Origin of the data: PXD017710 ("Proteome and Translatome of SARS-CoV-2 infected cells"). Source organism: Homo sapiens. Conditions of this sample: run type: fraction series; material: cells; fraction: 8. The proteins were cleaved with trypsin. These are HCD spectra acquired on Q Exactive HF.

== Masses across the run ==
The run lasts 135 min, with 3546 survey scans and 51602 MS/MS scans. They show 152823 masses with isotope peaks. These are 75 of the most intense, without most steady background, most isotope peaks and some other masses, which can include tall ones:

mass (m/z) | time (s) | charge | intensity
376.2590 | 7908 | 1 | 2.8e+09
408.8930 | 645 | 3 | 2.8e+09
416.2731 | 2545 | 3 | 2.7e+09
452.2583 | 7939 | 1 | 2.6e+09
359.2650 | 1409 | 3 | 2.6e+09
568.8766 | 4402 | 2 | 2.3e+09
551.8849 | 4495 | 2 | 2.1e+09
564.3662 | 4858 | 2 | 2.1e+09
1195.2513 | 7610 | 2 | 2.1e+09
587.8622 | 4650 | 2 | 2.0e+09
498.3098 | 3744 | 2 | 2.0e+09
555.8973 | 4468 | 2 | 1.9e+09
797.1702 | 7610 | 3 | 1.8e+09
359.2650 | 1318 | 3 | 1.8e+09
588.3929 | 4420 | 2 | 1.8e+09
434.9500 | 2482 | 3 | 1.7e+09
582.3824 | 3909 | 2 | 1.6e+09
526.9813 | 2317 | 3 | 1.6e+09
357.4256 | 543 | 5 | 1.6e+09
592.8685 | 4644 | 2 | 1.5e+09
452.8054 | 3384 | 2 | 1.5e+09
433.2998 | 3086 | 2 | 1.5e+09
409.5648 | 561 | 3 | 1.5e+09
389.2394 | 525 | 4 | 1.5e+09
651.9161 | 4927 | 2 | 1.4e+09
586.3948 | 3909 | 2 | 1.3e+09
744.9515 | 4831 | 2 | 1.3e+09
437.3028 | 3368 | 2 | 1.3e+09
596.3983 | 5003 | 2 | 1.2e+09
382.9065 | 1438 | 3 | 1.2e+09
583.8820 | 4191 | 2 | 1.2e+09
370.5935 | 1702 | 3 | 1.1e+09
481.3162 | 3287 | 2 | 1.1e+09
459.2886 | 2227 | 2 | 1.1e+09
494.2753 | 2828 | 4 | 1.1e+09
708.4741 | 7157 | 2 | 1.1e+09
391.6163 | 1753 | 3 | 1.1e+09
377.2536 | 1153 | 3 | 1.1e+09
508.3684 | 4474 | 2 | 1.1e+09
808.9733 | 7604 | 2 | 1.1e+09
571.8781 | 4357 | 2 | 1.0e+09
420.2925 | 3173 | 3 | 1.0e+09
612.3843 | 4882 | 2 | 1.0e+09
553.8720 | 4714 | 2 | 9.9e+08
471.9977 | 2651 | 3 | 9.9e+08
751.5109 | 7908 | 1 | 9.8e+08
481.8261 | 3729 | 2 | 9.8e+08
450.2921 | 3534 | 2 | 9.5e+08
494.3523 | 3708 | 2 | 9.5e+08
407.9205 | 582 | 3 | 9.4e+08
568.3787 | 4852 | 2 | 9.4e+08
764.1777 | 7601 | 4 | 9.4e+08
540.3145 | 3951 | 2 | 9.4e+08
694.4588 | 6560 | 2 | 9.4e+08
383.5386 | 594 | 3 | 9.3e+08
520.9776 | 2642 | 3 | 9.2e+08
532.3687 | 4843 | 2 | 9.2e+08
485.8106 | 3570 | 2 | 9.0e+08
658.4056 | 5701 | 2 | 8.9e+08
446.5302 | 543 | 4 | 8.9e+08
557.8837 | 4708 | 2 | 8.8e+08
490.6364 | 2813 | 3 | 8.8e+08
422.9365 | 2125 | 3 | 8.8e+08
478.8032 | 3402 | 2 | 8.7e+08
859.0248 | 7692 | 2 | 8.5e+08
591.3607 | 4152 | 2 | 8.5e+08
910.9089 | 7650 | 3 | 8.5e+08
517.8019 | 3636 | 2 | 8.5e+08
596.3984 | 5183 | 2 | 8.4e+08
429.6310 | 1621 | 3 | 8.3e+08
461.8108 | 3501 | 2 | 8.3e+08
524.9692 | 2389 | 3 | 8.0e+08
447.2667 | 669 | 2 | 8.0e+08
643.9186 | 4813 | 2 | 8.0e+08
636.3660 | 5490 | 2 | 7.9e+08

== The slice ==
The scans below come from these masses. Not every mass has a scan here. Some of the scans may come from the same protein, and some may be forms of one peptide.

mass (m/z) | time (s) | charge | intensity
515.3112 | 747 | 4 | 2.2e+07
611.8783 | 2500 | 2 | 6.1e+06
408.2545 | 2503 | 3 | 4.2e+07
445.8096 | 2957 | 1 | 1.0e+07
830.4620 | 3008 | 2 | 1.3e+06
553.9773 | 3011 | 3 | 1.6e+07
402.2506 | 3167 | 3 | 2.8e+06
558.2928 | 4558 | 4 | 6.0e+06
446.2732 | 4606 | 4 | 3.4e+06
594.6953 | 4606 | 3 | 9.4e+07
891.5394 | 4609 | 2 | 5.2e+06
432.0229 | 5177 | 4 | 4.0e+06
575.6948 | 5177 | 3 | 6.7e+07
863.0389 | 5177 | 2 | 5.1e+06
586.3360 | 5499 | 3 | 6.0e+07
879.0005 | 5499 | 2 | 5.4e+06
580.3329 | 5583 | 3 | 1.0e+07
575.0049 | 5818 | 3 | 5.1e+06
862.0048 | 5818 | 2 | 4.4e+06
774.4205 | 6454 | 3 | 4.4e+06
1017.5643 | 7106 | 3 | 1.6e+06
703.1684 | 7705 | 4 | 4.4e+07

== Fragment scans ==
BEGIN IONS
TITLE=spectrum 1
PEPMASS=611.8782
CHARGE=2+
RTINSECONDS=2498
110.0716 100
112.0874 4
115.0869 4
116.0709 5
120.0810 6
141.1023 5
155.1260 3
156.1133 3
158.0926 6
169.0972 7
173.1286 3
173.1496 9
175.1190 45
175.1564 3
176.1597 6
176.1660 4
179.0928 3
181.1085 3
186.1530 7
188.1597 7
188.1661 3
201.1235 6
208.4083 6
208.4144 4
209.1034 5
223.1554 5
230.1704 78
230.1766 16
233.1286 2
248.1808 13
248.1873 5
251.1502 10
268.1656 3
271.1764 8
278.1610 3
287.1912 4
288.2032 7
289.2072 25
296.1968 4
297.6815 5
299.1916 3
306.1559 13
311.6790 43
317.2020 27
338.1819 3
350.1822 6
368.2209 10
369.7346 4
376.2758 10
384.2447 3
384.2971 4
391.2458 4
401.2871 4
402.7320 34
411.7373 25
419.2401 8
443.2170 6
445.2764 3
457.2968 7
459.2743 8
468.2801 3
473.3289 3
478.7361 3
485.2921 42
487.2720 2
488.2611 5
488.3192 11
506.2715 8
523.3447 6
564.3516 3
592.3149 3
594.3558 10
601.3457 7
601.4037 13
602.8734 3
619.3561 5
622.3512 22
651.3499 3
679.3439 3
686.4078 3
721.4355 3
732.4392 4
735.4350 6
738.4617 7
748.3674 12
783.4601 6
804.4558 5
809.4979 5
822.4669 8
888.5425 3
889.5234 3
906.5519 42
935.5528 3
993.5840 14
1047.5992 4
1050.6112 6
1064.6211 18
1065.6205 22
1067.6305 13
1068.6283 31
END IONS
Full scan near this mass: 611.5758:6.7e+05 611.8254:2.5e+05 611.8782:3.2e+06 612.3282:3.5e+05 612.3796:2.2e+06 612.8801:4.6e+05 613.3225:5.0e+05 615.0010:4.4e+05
Top hit: (+229.16)-SPAHLSLIR
Probability: 99%
Fragment ions: imm H = 110.0716, imm R-NH3 = 112.0874, int(PA-CO) = 141.1023, y1-NH3 = 158.0926, int(PA) = 169.0972, int(LS-CO) = 173.1286, y1 = 175.1190, int(AH-CO) = 181.1085, int(LS) = 201.1235, int(AH) = 209.1034, int(HL-CO) = 223.1554, cleaved tag = 230.1704, int(HL) = 251.1502, y2-NH3 = 271.1764, y2 = 288.2032, a1 = 289.2072, int(PAH) = 306.1559, b4^2 = 311.6790, b1 = 317.2020, int(HLS) = 338.1819, b5^2 = 368.2209, y6^2 = 369.7346, y3 = 401.2871, b6-H2O^2 = 402.7320, b6^2 = 411.7373, int(PAHL) = 419.2401, a3 = 457.2968, b7-H2O^2 = 459.2743, b7^2 = 468.2801, b3 = 485.2921, y4 = 488.3192, int(PAHLS) = 506.2715, a4 = 594.3558, y5 = 601.4037, prec-H2O^2 = 602.8734, int(PAHLSL) = 619.3561, b4 = 622.3512, y6-NH3 = 721.4355, b5 = 735.4350, y6 = 738.4617, b6-H2O = 804.4558, y7 = 809.4979, b6 = 822.4669, y8-H2O = 888.5425, y8-NH3 = 889.5234, y8 = 906.5519, b7 = 935.5528

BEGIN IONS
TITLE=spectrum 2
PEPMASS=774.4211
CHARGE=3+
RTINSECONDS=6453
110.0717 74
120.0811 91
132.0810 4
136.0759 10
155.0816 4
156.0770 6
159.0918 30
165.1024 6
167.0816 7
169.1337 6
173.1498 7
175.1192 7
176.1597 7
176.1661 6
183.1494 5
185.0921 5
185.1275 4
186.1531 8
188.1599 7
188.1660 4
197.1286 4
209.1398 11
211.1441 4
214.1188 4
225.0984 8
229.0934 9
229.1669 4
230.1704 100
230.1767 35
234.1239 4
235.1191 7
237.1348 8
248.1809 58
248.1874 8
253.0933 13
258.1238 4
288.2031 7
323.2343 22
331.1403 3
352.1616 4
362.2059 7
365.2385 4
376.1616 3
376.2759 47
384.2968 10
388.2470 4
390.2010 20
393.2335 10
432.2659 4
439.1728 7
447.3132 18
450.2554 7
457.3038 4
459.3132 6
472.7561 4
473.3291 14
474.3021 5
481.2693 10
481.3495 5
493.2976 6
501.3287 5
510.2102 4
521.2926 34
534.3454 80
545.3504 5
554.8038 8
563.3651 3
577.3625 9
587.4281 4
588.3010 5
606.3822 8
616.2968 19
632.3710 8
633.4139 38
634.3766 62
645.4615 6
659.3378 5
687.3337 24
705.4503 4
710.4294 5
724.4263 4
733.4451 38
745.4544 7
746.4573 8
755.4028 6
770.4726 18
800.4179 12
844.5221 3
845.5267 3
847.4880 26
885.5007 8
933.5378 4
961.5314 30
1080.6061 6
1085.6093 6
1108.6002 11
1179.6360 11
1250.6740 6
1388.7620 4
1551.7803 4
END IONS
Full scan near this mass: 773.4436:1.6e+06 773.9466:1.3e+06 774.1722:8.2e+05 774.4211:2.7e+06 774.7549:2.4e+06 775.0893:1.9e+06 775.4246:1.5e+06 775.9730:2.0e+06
Top hit: (+229.16)-YGALVNNFAAWDHVSAK(+229.16)
Probability: 99%
Fragment ions: imm H = 110.0717, imm F = 120.0811, imm Y = 136.0759, imm W = 159.0918, int(AL) = 185.1275, int(HV-CO) = 209.1398, int(VN) = 214.1188, int(DH-CO) = 225.0984, int(NN) = 229.0934, cleaved tag = 230.1704, int(HV) = 237.1348, int(DH) = 253.0933, int(AW) = 258.1238, int(DHV) = 352.1616, a1 = 365.2385, int(NNF) = 376.1616, y1 = 376.2759, b1 = 393.2335, int(WDH) = 439.1728, y2 = 447.3132, b2 = 450.2554, a3 = 493.2976, int(AWDH) = 510.2102, b3 = 521.2926, y3 = 534.3454, a4 = 606.3822, y4 = 633.4139, b4 = 634.3766, a5 = 705.4503, b5 = 733.4451, y5 = 770.4726, b6 = 847.4880, y6 = 885.5007, a7 = 933.5378, b7 = 961.5314, a8 = 1080.6061, b8 = 1108.6002, b9 = 1179.6360, b10 = 1250.6740, b12 = 1551.7803

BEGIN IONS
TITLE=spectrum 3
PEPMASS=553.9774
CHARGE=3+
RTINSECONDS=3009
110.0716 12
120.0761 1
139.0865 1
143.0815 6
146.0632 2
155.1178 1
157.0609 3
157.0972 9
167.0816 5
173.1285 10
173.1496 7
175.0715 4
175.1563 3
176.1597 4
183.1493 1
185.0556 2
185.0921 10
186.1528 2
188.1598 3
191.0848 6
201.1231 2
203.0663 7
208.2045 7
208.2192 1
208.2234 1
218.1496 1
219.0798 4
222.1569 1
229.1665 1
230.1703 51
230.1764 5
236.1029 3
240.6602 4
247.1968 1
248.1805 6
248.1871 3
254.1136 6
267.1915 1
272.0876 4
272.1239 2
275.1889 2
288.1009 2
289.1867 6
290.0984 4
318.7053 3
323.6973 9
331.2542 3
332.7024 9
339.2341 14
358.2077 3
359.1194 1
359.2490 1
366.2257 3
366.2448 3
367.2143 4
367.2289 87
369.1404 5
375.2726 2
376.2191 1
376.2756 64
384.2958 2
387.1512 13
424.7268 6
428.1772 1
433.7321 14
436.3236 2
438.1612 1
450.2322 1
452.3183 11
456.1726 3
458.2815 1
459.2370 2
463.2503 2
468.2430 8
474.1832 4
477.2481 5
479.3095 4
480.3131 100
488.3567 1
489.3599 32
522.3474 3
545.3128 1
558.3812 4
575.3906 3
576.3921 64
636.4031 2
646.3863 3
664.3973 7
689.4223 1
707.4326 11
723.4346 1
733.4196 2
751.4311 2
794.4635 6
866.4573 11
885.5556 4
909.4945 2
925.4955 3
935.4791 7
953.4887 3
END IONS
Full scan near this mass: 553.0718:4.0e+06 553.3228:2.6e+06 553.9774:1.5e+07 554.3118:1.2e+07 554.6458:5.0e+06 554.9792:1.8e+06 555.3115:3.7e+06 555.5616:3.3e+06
Top hit: (+229.16)-HLPSSDSMSLK(+229.16)
Probability: 99%
Fragment ions: imm H = 110.0716, int(SS-H2O) = 157.0609, int(PS-CO) = 157.0972, int(PS-H2O) = 167.0816, int(SL-CO) = 173.1285, int(SS) = 175.0715, int(SD-H2O) = 185.0556, int(PS) = 185.0921, int(SM-CO) = 191.0848, int(SL) = 201.1231, int(SD) = 203.0663, int(SM) = 219.0798, cleaved tag = 230.1703, b2^2 = 240.6602, int(PSS-H2O) = 254.1136, int(SSD-H2O) = 272.0876, int(PSS) = 272.1239, b3^2 = 289.1867, int(SSD) = 290.0984, b4-H2O^2 = 323.6973, b4^2 = 332.7024, a1 = 339.2341, y1-NH3 = 359.2490, b5-H2O^2 = 367.2143, b1 = 367.2289, b5^2 = 376.2191, y1 = 376.2756, int(PSSD) = 387.1512, b6-H2O^2 = 424.7268, b6^2 = 433.7321, a2 = 452.3183, b7-H2O^2 = 468.2430, int(PSSDS) = 474.1832, b7^2 = 477.2481, b2 = 480.3131, y2 = 489.3599, y3-H2O = 558.3812, y3 = 576.3921, a4 = 636.4031, b4-H2O = 646.3863, b4 = 664.3973, y4-H2O = 689.4223, y4 = 707.4326, a5 = 723.4346, b5-H2O = 733.4196, b5 = 751.4311, y5 = 794.4635, b6 = 866.4573, y6 = 909.4945, a7 = 925.4955, b7-H2O = 935.4791, b7 = 953.4887

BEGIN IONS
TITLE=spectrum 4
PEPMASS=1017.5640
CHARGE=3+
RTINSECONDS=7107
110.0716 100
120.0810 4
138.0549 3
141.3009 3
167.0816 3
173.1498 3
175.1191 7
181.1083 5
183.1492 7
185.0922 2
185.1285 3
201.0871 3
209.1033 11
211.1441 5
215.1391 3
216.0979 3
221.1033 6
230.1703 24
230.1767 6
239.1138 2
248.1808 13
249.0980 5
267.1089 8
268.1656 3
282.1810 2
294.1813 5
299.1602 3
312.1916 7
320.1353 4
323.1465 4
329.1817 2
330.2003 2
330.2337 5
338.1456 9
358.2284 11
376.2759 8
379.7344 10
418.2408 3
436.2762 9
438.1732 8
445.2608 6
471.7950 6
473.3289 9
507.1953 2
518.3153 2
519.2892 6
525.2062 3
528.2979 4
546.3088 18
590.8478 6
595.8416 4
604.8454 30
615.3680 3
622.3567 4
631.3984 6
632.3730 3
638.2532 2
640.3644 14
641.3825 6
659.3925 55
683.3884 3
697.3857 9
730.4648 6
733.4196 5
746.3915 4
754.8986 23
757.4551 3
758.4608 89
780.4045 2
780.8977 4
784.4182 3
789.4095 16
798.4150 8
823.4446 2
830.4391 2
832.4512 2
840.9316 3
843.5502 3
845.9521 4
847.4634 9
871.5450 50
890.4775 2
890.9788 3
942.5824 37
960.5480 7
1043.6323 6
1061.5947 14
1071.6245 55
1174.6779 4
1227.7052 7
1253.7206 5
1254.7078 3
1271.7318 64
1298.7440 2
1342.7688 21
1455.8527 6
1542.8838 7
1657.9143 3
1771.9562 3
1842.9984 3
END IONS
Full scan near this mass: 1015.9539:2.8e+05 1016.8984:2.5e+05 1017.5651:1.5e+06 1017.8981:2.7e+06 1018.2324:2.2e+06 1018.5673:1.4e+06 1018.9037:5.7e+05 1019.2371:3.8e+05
Top hit: (+229.16)-QSTLVIAEHANDSLAPITLNTITAATR
Probability: 99%
Fragment ions: imm H = 110.0716, y1 = 175.1191, int(HA-CO) = 181.1083, int(PI-CO) = 183.1492, int(IA) = 185.1285, int(AE) = 201.0871, int(HA) = 209.1033, int(PI) = 211.1441, int(TL) = 215.1391, int(NT) = 216.0979, cleaved tag = 230.1703, int(EH-CO) = 239.1138, int(EH-H2O) = 249.0980, int(EH) = 267.1089, int(LAP) = 282.1810, int(PIT-H2O) = 294.1813, int(PIT) = 312.1916, int(AEH-H2O) = 320.1353, int(HAN) = 323.1465, int(TLN) = 329.1817, a1 = 330.2337, int(AEH) = 338.1456, b1 = 358.2284, y4 = 418.2408, int(HAND) = 438.1732, b2 = 445.2608, a3 = 518.3153, y5 = 519.2892, b3-H2O = 528.2979, b3 = 546.3088, b9-H2O^2 = 595.8416, b9^2 = 604.8454, a4 = 631.3984, y6 = 632.3730, b10^2 = 640.3644, b4-H2O = 641.3825, b4 = 659.3925, b11^2 = 697.3857, a5 = 730.4648, y7 = 733.4196, b12-NH3^2 = 746.3915, b12^2 = 754.8986, b5 = 758.4608, b13-H2O^2 = 789.4095, b13^2 = 798.4150, y8-NH3 = 830.4391, a6 = 843.5502, b14-H2O^2 = 845.9521, y8 = 847.4634, b6 = 871.5450, b15^2 = 890.4775, b15^2 isotope = 890.9788, b7 = 942.5824, y9 = 960.5480, a8 = 1043.6323, y10 = 1061.5947, b8 = 1071.6245, y11 = 1174.6779, y12-H2O = 1253.7206, y12-NH3 = 1254.7078, y12 = 1271.7318, y13 = 1342.7688, y14 = 1455.8527, y15 = 1542.8838, y16 = 1657.9143, y17 = 1771.9562, y18 = 1842.9984

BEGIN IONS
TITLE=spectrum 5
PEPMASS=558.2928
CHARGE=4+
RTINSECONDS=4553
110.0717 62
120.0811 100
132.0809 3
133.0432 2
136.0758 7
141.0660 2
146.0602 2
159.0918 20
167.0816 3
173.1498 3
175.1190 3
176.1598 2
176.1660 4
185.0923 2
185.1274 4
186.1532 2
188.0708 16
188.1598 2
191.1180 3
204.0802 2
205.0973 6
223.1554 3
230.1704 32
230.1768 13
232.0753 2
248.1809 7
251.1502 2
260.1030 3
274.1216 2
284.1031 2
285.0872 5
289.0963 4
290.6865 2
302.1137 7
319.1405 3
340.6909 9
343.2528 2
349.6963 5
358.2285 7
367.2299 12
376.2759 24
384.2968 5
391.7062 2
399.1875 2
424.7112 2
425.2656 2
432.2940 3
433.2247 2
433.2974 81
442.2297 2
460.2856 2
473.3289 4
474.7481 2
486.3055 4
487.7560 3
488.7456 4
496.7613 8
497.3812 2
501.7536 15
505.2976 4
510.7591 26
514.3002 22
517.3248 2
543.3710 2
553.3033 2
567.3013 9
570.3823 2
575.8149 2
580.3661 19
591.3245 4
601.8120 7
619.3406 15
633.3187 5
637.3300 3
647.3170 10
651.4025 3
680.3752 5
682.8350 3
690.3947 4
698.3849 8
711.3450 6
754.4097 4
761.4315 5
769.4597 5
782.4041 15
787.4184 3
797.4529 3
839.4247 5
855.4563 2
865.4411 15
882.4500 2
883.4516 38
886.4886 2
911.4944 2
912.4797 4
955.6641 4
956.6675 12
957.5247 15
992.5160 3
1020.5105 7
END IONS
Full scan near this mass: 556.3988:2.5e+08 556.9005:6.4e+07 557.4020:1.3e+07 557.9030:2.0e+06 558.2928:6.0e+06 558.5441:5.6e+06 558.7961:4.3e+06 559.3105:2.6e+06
Top hit: (+229.16)-QFNYTHIC(+57.02)AGASAFGK(+229.16)
Probability: 99%
Fragment ions: imm H = 110.0717, imm F = 120.0811, imm C(cam) = 133.0432, imm Y = 136.0758, int(C(+57.02)A-CO) = 204.0802, int(FG) = 205.0973, int(HI-CO) = 223.1554, cleaved tag = 230.1704, int(C(+57.02)A) = 232.0753, int(HI) = 251.1502, int(IC(+57.02)) = 274.1216, int(C(+57.02)AG) = 289.0963, y3^2 = 290.6865, b1 = 358.2285, y1 = 376.2759, y2 = 433.2974, b6-H2O^2 = 501.7536, b2 = 505.2976, b6^2 = 510.7591, b7^2 = 567.3013, y3 = 580.3661, b3 = 619.3406, b8^2 = 647.3170, y4 = 651.4025, b9^2 = 682.8350, b10^2 = 711.3450, a4 = 754.4097, b4 = 782.4041, a5 = 855.4563, b5-H2O = 865.4411, b5 = 883.4516, a6 = 992.5160, b6 = 1020.5105

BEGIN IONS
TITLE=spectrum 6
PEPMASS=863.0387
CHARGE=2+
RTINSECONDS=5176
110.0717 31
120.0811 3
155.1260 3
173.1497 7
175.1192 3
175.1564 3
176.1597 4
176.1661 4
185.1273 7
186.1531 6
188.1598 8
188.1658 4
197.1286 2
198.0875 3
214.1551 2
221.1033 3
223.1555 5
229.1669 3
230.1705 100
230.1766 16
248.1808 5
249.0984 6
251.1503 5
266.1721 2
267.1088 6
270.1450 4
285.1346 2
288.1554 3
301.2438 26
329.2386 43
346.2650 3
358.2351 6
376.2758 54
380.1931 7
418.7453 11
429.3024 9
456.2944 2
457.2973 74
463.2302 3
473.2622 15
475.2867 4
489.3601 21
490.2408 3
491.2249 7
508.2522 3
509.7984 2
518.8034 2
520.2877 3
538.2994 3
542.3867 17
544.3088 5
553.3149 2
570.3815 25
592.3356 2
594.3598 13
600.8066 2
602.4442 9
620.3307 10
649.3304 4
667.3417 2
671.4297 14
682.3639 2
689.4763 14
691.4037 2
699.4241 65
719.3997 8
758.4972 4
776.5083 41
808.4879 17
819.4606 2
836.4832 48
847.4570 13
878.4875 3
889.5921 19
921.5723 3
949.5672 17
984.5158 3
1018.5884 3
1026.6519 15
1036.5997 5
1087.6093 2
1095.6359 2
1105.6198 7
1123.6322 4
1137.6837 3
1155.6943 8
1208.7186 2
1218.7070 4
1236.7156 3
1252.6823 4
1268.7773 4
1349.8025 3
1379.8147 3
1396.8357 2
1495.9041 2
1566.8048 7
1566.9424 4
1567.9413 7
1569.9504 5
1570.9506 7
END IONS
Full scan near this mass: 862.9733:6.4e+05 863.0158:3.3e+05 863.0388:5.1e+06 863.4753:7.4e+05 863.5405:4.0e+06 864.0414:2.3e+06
Top hit: (+229.16)-VQIEHISSLIK(+229.16)
Probability: 99%
Fragment ions: imm H = 110.0717, int(HI-CO) = 223.1555, cleaved tag = 230.1705, int(EH-H2O) = 249.0984, int(HI) = 251.1503, int(EH) = 267.1088, int(ISS-H2O) = 270.1450, int(ISS) = 288.1554, a1 = 301.2438, b1 = 329.2386, y1 = 376.2758, int(IEH) = 380.1931, b5^2 = 418.7453, a2 = 429.3024, b2 = 457.2973, b6^2 = 475.2867, y2 = 489.3601, int(QIEH) = 508.2522, b7-H2O^2 = 509.7984, b7^2 = 518.8034, a3 = 542.3867, b8-H2O^2 = 553.3149, b3 = 570.3815, y3 = 602.4442, a4 = 671.4297, y4 = 689.4763, b4 = 699.4241, y5-H2O = 758.4972, y5 = 776.5083, a5 = 808.4879, b5-NH3 = 819.4606, b5 = 836.4832, y6 = 889.5921, a6 = 921.5723, b6 = 949.5672, b7-H2O = 1018.5884, y7 = 1026.6519, b7 = 1036.5997, a8 = 1095.6359, b8-H2O = 1105.6198, b8 = 1123.6322, y8-H2O = 1137.6837, y8 = 1155.6943, a9 = 1208.7186, b9-H2O = 1218.7070, b9 = 1236.7156, y9 = 1268.7773, b10 = 1349.8025, y10-NH3 = 1379.8147, y10 = 1396.8357

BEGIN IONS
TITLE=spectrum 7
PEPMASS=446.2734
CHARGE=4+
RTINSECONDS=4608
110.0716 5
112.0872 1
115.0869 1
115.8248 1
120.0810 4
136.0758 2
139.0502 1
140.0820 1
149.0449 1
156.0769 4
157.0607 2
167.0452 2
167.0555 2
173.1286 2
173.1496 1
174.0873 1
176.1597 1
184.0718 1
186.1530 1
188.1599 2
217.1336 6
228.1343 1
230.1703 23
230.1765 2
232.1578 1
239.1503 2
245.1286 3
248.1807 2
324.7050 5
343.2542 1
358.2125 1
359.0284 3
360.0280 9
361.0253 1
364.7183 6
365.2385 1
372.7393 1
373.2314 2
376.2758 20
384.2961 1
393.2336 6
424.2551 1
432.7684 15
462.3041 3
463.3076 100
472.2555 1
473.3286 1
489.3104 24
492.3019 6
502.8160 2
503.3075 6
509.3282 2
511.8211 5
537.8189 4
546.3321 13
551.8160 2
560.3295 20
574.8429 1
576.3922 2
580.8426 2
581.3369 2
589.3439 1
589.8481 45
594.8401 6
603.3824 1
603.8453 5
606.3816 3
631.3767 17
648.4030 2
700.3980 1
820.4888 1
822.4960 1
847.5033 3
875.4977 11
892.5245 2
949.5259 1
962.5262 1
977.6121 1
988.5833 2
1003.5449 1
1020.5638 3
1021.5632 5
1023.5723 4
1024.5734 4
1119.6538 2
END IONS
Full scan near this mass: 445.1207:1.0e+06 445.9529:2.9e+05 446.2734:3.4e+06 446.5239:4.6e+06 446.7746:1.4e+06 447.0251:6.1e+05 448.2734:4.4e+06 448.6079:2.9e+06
Top hit: (+229.16)-YVRPFLNSISK(+229.16)
Probability: 99%
Fragment ions: imm R-NH3 = 112.0872, imm F = 120.0810, imm Y = 136.0758, int(PF-CO) = 217.1336, int(LN) = 228.1343, cleaved tag = 230.1703, y2^2 = 232.1578, int(PF) = 245.1286, b3^2 = 324.7050, int(PFL) = 358.2125, b4-NH3^2 = 364.7183, a1 = 365.2385, b4^2 = 373.2314, y1 = 376.2758, b1 = 393.2336, y2 = 463.3076, int(PFLN) = 472.2555, b2 = 492.3019, b6^2 = 503.3075, b7-NH3^2 = 551.8160, b7^2 = 560.3295, y3 = 576.3922, b8-H2O^2 = 594.8401, b8^2 = 603.8453, b3-NH3 = 631.3767, b3 = 648.4030, b5-NH3 = 875.4977, b5 = 892.5245, b6-NH3 = 988.5833, b7 = 1119.6538

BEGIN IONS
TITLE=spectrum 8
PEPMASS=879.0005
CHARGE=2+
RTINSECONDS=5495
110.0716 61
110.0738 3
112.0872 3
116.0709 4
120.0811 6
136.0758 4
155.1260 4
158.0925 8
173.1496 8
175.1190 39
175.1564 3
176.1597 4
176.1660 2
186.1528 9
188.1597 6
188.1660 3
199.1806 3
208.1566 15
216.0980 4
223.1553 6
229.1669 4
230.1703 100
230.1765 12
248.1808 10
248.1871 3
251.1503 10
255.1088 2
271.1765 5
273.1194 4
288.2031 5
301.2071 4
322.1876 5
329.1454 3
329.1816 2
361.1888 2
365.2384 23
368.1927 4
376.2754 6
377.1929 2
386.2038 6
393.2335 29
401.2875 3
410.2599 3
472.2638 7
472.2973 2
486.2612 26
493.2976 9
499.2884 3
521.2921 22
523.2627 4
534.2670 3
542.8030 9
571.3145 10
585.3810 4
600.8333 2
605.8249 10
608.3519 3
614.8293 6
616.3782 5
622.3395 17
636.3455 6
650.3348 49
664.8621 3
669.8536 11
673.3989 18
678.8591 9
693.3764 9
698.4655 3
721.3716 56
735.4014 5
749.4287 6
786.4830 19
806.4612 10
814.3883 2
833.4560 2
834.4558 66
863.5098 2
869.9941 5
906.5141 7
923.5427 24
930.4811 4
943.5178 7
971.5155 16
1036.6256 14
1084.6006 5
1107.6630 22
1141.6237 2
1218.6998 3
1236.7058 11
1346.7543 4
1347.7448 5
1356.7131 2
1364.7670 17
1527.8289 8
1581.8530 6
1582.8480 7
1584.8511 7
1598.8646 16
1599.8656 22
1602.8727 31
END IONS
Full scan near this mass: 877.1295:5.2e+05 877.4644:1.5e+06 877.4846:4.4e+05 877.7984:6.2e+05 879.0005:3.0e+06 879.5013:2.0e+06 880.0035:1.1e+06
Top hit: (+229.16)-YQEALHLGSQLLR
Probability: 99%
Fragment ions: imm H = 110.0716, imm R-NH3 = 112.0872, imm Y = 136.0758, y1-NH3 = 158.0925, y1 = 175.1190, int(SQ) = 216.0980, int(LH-CO) = 223.1553, cleaved tag = 230.1703, int(LH) = 251.1503, int(GSQ-H2O) = 255.1088, y2-NH3 = 271.1765, int(GSQ) = 273.1194, y2 = 288.2031, int(ALH) = 322.1876, int(QEA) = 329.1454, int(SQL) = 329.1816, a1 = 365.2384, int(LGSQ) = 386.2038, b1 = 393.2335, y3 = 401.2875, b6^2 = 486.2612, a2 = 493.2976, b2 = 521.2921, b7^2 = 542.8030, b8^2 = 571.3145, b9-H2O^2 = 605.8249, b9^2 = 614.8293, y5 = 616.3782, a3 = 622.3395, b3 = 650.3348, b10-H2O^2 = 669.8536, y6 = 673.3989, b10^2 = 678.8591, a4 = 693.3764, b4 = 721.3716, b11^2 = 735.4014, y7 = 786.4830, a5 = 806.4612, b5 = 834.4558, prec-H2O^2 = 869.9941, y8-NH3 = 906.5141, y8 = 923.5427, a6 = 943.5178, b6 = 971.5155, y9 = 1036.6256, b7 = 1084.6006, y10 = 1107.6630, b8 = 1141.6237, y11-H2O = 1218.6998, y11 = 1236.7058, y12-H2O = 1346.7543, y12-NH3 = 1347.7448, b10 = 1356.7131, y12 = 1364.7670

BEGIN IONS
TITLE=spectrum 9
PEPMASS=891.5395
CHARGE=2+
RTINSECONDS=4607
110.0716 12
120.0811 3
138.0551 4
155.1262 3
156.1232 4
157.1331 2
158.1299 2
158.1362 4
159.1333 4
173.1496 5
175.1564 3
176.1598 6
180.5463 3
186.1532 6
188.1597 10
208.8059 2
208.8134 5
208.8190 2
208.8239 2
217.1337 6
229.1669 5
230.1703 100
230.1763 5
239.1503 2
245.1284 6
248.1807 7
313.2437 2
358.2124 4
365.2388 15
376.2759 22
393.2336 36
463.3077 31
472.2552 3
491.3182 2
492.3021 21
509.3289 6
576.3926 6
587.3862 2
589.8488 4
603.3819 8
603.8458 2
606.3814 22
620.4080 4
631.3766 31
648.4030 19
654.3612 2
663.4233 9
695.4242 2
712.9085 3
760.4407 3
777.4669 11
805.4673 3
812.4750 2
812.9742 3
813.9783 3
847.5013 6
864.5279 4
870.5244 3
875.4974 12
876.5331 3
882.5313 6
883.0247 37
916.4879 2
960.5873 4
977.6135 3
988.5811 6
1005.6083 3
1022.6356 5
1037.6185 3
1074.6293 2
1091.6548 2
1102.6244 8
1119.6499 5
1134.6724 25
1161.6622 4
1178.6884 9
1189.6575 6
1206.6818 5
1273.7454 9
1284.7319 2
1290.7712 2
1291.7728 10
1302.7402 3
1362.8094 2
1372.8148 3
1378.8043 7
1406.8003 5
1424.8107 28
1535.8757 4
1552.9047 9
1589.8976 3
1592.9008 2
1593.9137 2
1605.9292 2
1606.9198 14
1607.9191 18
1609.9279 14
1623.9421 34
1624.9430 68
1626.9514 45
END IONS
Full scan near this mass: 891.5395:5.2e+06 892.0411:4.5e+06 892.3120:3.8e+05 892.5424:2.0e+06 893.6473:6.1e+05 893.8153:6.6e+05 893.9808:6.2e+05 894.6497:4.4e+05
Same neutral mass as scan 7, in a different charge state and at about the same time. Shared peaks include that scan's b1, b2, b3, b7, b8^2, y1, y2 and y3.
Top hit: (+229.16)-YVRPFLNSISK(+229.16)
Probability: 99%
Fragment ions: imm F = 120.0811, cleaved tag = 230.1703, int(PFL) = 358.2124, a1 = 365.2388, y1 = 376.2759, b1 = 393.2336, y2 = 463.3077, int(PFLN) = 472.2552, b2 = 492.3021, y3 = 576.3926, b8^2 = 603.8458, a3 = 620.4080, b3-NH3 = 631.3766, b3 = 648.4030, y4 = 663.4233, y10^2 = 695.4242, y5-NH3 = 760.4407, y5 = 777.4669, b5-NH3 = 875.4974, prec-H2O^2 = 882.5313, prec-NH3^2 = 883.0247, a6 = 977.6135, b6-NH3 = 988.5811, b6 = 1005.6083, y7 = 1037.6185, a7 = 1091.6548, b7-NH3 = 1102.6244, b7 = 1119.6499, y8 = 1134.6724, a8 = 1178.6884, b8-NH3 = 1189.6575, b8 = 1206.6818, y9-NH3 = 1273.7454, y9 = 1290.7712, b9-NH3 = 1302.7402, y10-NH3 = 1372.8148, a10 = 1378.8043, b10 = 1406.8003

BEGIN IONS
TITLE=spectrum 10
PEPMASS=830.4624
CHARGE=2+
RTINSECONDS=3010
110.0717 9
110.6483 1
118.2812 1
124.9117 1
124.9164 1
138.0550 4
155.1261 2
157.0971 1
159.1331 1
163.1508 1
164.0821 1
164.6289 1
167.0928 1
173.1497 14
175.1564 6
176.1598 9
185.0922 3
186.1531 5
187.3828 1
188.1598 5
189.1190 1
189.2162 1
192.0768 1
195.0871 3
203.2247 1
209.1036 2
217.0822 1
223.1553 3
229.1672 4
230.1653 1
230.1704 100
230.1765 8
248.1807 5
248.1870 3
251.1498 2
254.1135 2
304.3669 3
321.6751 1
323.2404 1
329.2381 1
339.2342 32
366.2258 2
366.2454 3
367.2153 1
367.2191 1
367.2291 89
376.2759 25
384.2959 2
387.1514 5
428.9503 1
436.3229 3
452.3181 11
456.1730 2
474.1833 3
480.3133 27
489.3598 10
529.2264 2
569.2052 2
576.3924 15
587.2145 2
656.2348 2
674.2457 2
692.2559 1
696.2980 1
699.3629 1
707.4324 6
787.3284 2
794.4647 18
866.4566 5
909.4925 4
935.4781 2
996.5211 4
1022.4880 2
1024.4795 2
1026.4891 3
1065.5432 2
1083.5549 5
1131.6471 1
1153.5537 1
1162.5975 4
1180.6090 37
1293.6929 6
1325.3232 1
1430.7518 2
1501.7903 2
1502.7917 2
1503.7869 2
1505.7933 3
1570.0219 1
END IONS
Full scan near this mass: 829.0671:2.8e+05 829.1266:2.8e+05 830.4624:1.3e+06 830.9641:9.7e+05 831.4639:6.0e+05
The same neutral mass as scan 3, at another charge and at about the same time. Shared peaks include scan 3's b2, b6, y1, y2, y3, y4, y5 and y6.
Top hit: (+229.16)-HLPSSDSMSLK(+229.16)
Probability: 99%
Fragment ions: imm H = 110.0717, int(PS-CO) = 157.0971, int(PS) = 185.0922, cleaved tag = 230.1704, a1 = 339.2342, b5-H2O^2 = 367.2153, b1 = 367.2291, y1 = 376.2759, int(PSSD) = 387.1514, a2 = 452.3181, int(PSSDS) = 474.1833, b2 = 480.3133, y2 = 489.3598, y3 = 576.3924, y4 = 707.4324, y5 = 794.4647, b6 = 866.4566, y6 = 909.4925, b7-H2O = 935.4781, y7 = 996.5211, y8-H2O = 1065.5432, y8 = 1083.5549, b9-H2O = 1153.5537, y9-H2O = 1162.5975, y9 = 1180.6090, y10 = 1293.6929

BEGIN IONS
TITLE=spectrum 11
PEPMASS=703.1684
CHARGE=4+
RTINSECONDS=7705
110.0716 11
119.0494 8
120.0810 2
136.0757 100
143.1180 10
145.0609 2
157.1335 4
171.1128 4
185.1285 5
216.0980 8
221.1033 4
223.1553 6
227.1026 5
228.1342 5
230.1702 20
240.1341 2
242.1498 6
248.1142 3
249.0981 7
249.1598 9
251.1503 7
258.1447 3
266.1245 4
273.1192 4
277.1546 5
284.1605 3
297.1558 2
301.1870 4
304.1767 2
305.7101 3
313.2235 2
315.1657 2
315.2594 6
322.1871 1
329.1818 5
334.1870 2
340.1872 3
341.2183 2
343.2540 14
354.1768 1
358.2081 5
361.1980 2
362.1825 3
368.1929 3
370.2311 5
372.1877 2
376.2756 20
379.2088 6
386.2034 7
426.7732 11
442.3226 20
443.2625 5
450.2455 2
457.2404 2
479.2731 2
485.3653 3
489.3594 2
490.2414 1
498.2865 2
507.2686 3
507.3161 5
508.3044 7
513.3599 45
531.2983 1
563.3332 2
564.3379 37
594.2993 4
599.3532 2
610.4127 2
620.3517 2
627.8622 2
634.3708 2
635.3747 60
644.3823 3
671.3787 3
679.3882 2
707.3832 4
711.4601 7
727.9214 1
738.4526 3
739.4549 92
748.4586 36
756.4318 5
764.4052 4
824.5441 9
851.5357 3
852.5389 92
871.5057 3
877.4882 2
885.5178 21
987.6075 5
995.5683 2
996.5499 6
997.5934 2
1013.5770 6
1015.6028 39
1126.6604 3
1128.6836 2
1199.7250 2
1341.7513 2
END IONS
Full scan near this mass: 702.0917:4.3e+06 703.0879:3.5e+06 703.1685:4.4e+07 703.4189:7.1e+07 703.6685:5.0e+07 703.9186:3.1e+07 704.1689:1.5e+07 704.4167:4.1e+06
Top hit: (+229.16)-IVAPELYIAVGISGAIQHLAGMK(+229.16)
Probability: 99%
Fragment ions: imm H = 110.0716, imm Y = 136.0757, int(VA-CO) = 143.1180, int(SG) = 145.0609, int(IA-CO) = 157.1335, int(VA) = 171.1128, int(IA) = 185.1285, int(SGA) = 216.0980, int(HL-CO) = 223.1553, int(PE) = 227.1026, int(AVG) = 228.1342, cleaved tag = 230.1702, int(GIS-H2O) = 240.1341, int(IQ) = 242.1498, int(LY-CO) = 249.1598, int(HL) = 251.1503, int(GIS) = 258.1447, int(QH) = 266.1245, int(LY) = 277.1546, int(GISG) = 315.1657, a1 = 315.2594, int(HLA) = 322.1871, int(ISGA) = 329.1818, int(PEL) = 340.1872, int(IAVG) = 341.2183, b1 = 343.2540, y1 = 376.2756, int(IQH) = 379.2088, b2 = 442.3226, y6^2 = 443.2625, int(AIQH) = 450.2455, a3 = 485.3653, y2 = 507.3161, b3 = 513.3599, y3 = 564.3379, y9^2 = 599.3532, b4 = 610.4127, y10^2 = 627.8622, y4 = 635.3747, y11^2 = 671.3787, a5 = 711.4601, y12^2 = 727.9214, b5 = 739.4549, y5 = 748.4586, y13^2 = 756.4318, a6 = 824.5441, b6 = 852.5389, y6 = 885.5178, a7 = 987.6075, y7-NH3 = 996.5499, b7-H2O = 997.5934, y7 = 1013.5770, b7 = 1015.6028, y8 = 1126.6604, b8 = 1128.6836, b9 = 1199.7250, y11 = 1341.7513

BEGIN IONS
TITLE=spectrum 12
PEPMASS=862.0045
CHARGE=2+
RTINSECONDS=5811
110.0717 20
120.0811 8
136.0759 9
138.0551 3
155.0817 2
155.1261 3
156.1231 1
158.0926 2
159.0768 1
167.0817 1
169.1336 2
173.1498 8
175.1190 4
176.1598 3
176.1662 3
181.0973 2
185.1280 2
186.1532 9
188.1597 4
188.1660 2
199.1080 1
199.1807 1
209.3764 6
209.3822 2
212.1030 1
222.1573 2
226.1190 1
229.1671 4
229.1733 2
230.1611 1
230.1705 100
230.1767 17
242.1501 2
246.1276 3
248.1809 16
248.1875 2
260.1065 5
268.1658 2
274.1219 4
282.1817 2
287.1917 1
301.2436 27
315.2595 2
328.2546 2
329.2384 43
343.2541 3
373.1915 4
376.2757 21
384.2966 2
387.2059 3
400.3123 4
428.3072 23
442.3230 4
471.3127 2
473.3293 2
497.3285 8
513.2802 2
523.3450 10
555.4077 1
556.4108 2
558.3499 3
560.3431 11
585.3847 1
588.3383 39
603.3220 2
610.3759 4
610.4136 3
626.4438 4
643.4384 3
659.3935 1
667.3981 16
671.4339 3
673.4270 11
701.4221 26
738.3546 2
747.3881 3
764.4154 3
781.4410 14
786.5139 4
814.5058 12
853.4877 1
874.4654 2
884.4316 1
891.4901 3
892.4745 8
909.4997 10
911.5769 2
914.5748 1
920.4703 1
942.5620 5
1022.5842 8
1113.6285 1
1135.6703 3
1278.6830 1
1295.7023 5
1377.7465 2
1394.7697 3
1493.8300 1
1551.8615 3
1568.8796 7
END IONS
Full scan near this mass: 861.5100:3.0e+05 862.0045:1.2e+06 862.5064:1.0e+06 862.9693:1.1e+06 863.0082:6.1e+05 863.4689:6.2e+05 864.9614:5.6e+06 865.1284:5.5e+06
Top hit: (+229.16)-VVC(+57.02)LIQNGSFK(+229.16)
Probability: 99%
Fragment ions: imm F = 120.0811, cleaved tag = 230.1705, int(IQ) = 242.1501, int(C(+57.02)L-CO) = 246.1276, int(VC(+57.02)) = 260.1065, int(C(+57.02)L) = 274.1219, a1 = 301.2436, b1 = 329.2384, int(VC(+57.02)L) = 373.1915, y1 = 376.2757, int(C(+57.02)LI) = 387.2059, a2 = 400.3123, b2 = 428.3072, y2 = 523.3450, a3 = 560.3431, b3 = 588.3383, y3 = 610.3759, y4 = 667.3981, a4 = 673.4270, b4 = 701.4221, y5-NH3 = 764.4154, y5 = 781.4410, a5 = 786.5139, b5 = 814.5058, prec-NH3^2 = 853.4877, y6-H2O = 891.4901, y6-NH3 = 892.4745, y6 = 909.4997, a6 = 914.5748, b6 = 942.5620, y7 = 1022.5842, b8 = 1113.6285, y8 = 1135.6703, y9-NH3 = 1278.6830, y9 = 1295.7023, y10-NH3 = 1377.7465, y10 = 1394.7697

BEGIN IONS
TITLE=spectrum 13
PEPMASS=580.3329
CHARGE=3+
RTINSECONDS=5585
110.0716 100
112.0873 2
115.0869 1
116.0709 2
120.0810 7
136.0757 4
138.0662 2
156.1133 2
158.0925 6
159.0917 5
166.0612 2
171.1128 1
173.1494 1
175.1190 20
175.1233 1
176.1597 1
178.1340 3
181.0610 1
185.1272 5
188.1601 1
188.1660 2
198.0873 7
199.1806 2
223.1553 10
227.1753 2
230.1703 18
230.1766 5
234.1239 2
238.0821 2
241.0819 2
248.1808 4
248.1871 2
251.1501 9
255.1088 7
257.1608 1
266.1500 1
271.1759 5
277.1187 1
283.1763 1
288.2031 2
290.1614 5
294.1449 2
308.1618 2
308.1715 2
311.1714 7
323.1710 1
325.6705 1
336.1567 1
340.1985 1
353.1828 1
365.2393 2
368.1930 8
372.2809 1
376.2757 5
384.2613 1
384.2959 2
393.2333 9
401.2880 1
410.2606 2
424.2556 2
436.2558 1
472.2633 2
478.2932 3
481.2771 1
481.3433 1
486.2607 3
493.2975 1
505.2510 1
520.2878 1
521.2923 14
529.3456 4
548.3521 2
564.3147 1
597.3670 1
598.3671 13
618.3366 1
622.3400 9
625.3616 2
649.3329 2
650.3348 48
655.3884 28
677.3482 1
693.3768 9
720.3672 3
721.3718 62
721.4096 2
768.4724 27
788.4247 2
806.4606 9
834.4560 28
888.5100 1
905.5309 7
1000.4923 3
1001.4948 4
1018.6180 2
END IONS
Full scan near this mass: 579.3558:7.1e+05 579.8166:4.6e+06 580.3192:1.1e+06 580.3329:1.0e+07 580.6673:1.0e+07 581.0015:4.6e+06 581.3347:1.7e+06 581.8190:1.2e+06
Compared with scan 8, the neutral mass is about 18.01 Da lighter. Shared peaks include scan 8's b2, b3, b4, b5, b6^2, y1, y2 and y3. Moved by the same mass: scan 8's y5 to 598.3671, y6 to 655.3884, y7 to 768.4724, y8 to 905.5309, y9 to 1018.6180.
Top hit: (+229.16)-YQEALHLGS(-18.01)QLLR
Probability: 90%
Fragment ions: imm H = 110.0716, imm R-NH3 = 112.0873, imm Y = 136.0757, y1-NH3 = 158.0925, int(LG) = 171.1128, y1 = 175.1190, int(AL) = 185.1272, int(S(-18.01)Q) = 198.0873, int(LL-CO) = 199.1806, int(LH-CO) = 223.1553, int(LL) = 227.1753, cleaved tag = 230.1703, int(LH) = 251.1501, int(GS(-18.01)Q) = 255.1088, y2-NH3 = 271.1759, y2 = 288.2031, int(HLG) = 308.1715, int(S(-18.01)QL) = 311.1714, a1 = 365.2393, int(LGS(-18.01)Q) = 368.1930, y3-NH3 = 384.2613, b1 = 393.2333, y3 = 401.2880, int(S(-18.01)QLL) = 424.2556, b6^2 = 486.2607, a2 = 493.2975, b2 = 521.2923, y4 = 529.3456, y5 = 598.3671, a3 = 622.3400, b3 = 650.3348, y6 = 655.3884, a4 = 693.3768, b4 = 721.3718, y7 = 768.4724, a5 = 806.4606, b5 = 834.4560, y8-NH3 = 888.5100, y8 = 905.5309, y9 = 1018.6180

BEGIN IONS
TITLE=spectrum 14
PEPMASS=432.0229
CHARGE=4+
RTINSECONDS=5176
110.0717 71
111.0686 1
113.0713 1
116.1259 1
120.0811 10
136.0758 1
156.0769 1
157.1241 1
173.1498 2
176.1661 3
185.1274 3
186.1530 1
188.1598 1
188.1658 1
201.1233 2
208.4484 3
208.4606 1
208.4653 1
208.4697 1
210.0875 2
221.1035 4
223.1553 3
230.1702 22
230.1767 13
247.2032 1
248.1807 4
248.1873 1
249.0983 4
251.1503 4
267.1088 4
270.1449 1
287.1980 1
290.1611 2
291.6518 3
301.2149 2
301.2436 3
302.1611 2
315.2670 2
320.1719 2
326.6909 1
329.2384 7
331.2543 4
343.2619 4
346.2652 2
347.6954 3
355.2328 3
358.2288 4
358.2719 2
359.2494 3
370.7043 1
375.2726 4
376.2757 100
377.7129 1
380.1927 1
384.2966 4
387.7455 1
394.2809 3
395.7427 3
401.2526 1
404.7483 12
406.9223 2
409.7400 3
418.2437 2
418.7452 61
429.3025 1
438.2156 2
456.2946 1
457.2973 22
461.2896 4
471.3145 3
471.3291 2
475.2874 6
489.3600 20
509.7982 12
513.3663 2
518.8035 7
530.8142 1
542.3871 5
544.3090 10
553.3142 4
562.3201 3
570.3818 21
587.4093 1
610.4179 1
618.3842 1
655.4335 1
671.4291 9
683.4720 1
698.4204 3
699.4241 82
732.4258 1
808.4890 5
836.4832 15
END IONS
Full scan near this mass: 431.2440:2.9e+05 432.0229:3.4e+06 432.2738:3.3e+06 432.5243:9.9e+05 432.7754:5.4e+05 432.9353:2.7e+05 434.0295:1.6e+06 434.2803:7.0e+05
The same neutral mass as scan 6, at another charge and at about the same time. Shared peaks include scan 6's b3, b4, b5, b5^2, b6^2, b7^2, y1 and y2.
Top hit: (+229.16)-VQIEHISSLIK(+229.16)
Probability: 99%
Fragment ions: imm H = 110.0717, int(IS) = 201.1233, int(HI-CO) = 223.1553, cleaved tag = 230.1702, int(EH-H2O) = 249.0983, int(HI) = 251.1503, int(EH) = 267.1088, a1 = 301.2436, b1 = 329.2384, y1-NH3 = 359.2494, y1 = 376.2757, int(IEH) = 380.1927, b5-H2O^2 = 409.7400, b5^2 = 418.7452, a2 = 429.3025, b2 = 457.2973, b6^2 = 475.2874, y2 = 489.3600, b7-H2O^2 = 509.7982, b7^2 = 518.8035, a3 = 542.3871, b8-H2O^2 = 553.3142, b8^2 = 562.3201, b3 = 570.3818, a4 = 671.4291, b4 = 699.4241, a5 = 808.4890, b5 = 836.4832

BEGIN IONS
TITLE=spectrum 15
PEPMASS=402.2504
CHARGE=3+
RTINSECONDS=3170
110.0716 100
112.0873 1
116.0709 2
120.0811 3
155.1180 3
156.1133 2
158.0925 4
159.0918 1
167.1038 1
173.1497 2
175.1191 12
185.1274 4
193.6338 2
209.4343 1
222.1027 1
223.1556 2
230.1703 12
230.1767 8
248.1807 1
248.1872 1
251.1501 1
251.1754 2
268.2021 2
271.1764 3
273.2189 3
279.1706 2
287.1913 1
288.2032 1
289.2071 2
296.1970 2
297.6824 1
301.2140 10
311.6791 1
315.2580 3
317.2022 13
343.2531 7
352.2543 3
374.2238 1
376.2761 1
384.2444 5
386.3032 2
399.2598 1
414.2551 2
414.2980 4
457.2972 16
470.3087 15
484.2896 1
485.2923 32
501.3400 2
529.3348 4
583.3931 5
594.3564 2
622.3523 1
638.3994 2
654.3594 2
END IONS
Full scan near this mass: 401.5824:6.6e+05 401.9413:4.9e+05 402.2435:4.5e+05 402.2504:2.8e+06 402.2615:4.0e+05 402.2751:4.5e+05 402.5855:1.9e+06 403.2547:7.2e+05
Compared with scan 1, this peptide measures about 18.01 Da lighter. The peaks in common include that scan's b1, b3, b4, b4^2, y1 and y2. Shifted by that mass: that scan's y4 to 470.3087, y5 to 583.3931.
Top hit: (+229.16)-SPAHLS(-18.01)LIR
Probability: 90%
Fragment ions: imm H = 110.0716, imm R-NH3 = 112.0873, y1-NH3 = 158.0925, y1 = 175.1191, int(HL-CO) = 223.1556, cleaved tag = 230.1703, int(HL) = 251.1501, y2-NH3 = 271.1764, y2 = 288.2032, a1 = 289.2071, int(LS(-18.01)L) = 296.1970, b4^2 = 311.6791, b1 = 317.2022, b2 = 414.2551, a3 = 457.2972, y4 = 470.3087, b3 = 485.2923, y5 = 583.3931, a4 = 594.3564, b4 = 622.3523

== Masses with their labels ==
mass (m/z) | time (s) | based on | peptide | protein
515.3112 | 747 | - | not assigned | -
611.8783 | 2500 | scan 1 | (+229.16)-SPAHLSLIR | SRP72
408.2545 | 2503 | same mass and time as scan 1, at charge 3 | (+229.16)-SPAHLSLIR | SRP72
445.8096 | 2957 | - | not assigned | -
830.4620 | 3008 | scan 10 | (+229.16)-HLPSSDSMSLK(+229.16) | SRP72
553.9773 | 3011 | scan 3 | (+229.16)-HLPSSDSMSLK(+229.16) | SRP72
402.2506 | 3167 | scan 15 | (+229.16)-SPAHLS(-18.01)LIR | SRP72
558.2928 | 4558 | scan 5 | (+229.16)-QFNYTHIC(+57.02)AGASAFGK(+229.16) | ETFA
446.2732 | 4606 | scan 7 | (+229.16)-YVRPFLNSISK(+229.16) | PSMD11
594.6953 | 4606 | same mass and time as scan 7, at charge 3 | (+229.16)-YVRPFLNSISK(+229.16) | PSMD11
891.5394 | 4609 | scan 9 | (+229.16)-YVRPFLNSISK(+229.16) | PSMD11
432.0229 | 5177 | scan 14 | (+229.16)-VQIEHISSLIK(+229.16) | PSMD11
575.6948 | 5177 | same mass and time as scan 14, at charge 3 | (+229.16)-VQIEHISSLIK(+229.16) | PSMD11
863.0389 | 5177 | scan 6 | (+229.16)-VQIEHISSLIK(+229.16) | PSMD11
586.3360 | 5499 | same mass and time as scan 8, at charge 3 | (+229.16)-YQEALHLGSQLLR | PSMD11
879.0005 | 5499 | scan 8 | (+229.16)-YQEALHLGSQLLR | PSMD11
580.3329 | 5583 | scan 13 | (+229.16)-YQEALHLGS(-18.01)QLLR | PSMD11
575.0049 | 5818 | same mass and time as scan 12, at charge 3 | (+229.16)-VVC(+57.02)LIQNGSFK(+229.16) | SRP72
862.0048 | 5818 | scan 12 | (+229.16)-VVC(+57.02)LIQNGSFK(+229.16) | SRP72
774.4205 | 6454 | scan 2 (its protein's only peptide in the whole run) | (+229.16)-YGALVNNFAAWDHVSAK(+229.16) | NSUN4 (rests on one peptide)
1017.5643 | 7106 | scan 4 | (+229.16)-QSTLVIAEHANDSLAPITLNTITAATR | ETFA
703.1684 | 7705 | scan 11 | (+229.16)-IVAPELYIAVGISGAIQHLAGMK(+229.16) | ETFA

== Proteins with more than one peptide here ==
- Scans 1, 3, 10, 12 and 15: 3 peptides of Signal recognition particle subunit SRP72 (SRP72, O76094). These scans cover residues 52-62, 443-451 and 505-515 of its 671 residues.
- Scans 4, 5 and 11: 3 peptides of Electron transfer flavoprotein subunit alpha, mitochondrial (ETFA, P13804). These scans cover residues 20-46, 102-117 and 269-291 of its 333 residues.
- Scans 6, 7, 8, 9, 13 and 14: 3 peptides of 26S proteasome non-ATPase regulatory subunit 11 (PSMD11, O00231). These scans cover residues 72-82, 143-155 and 345-355 of its 422 residues.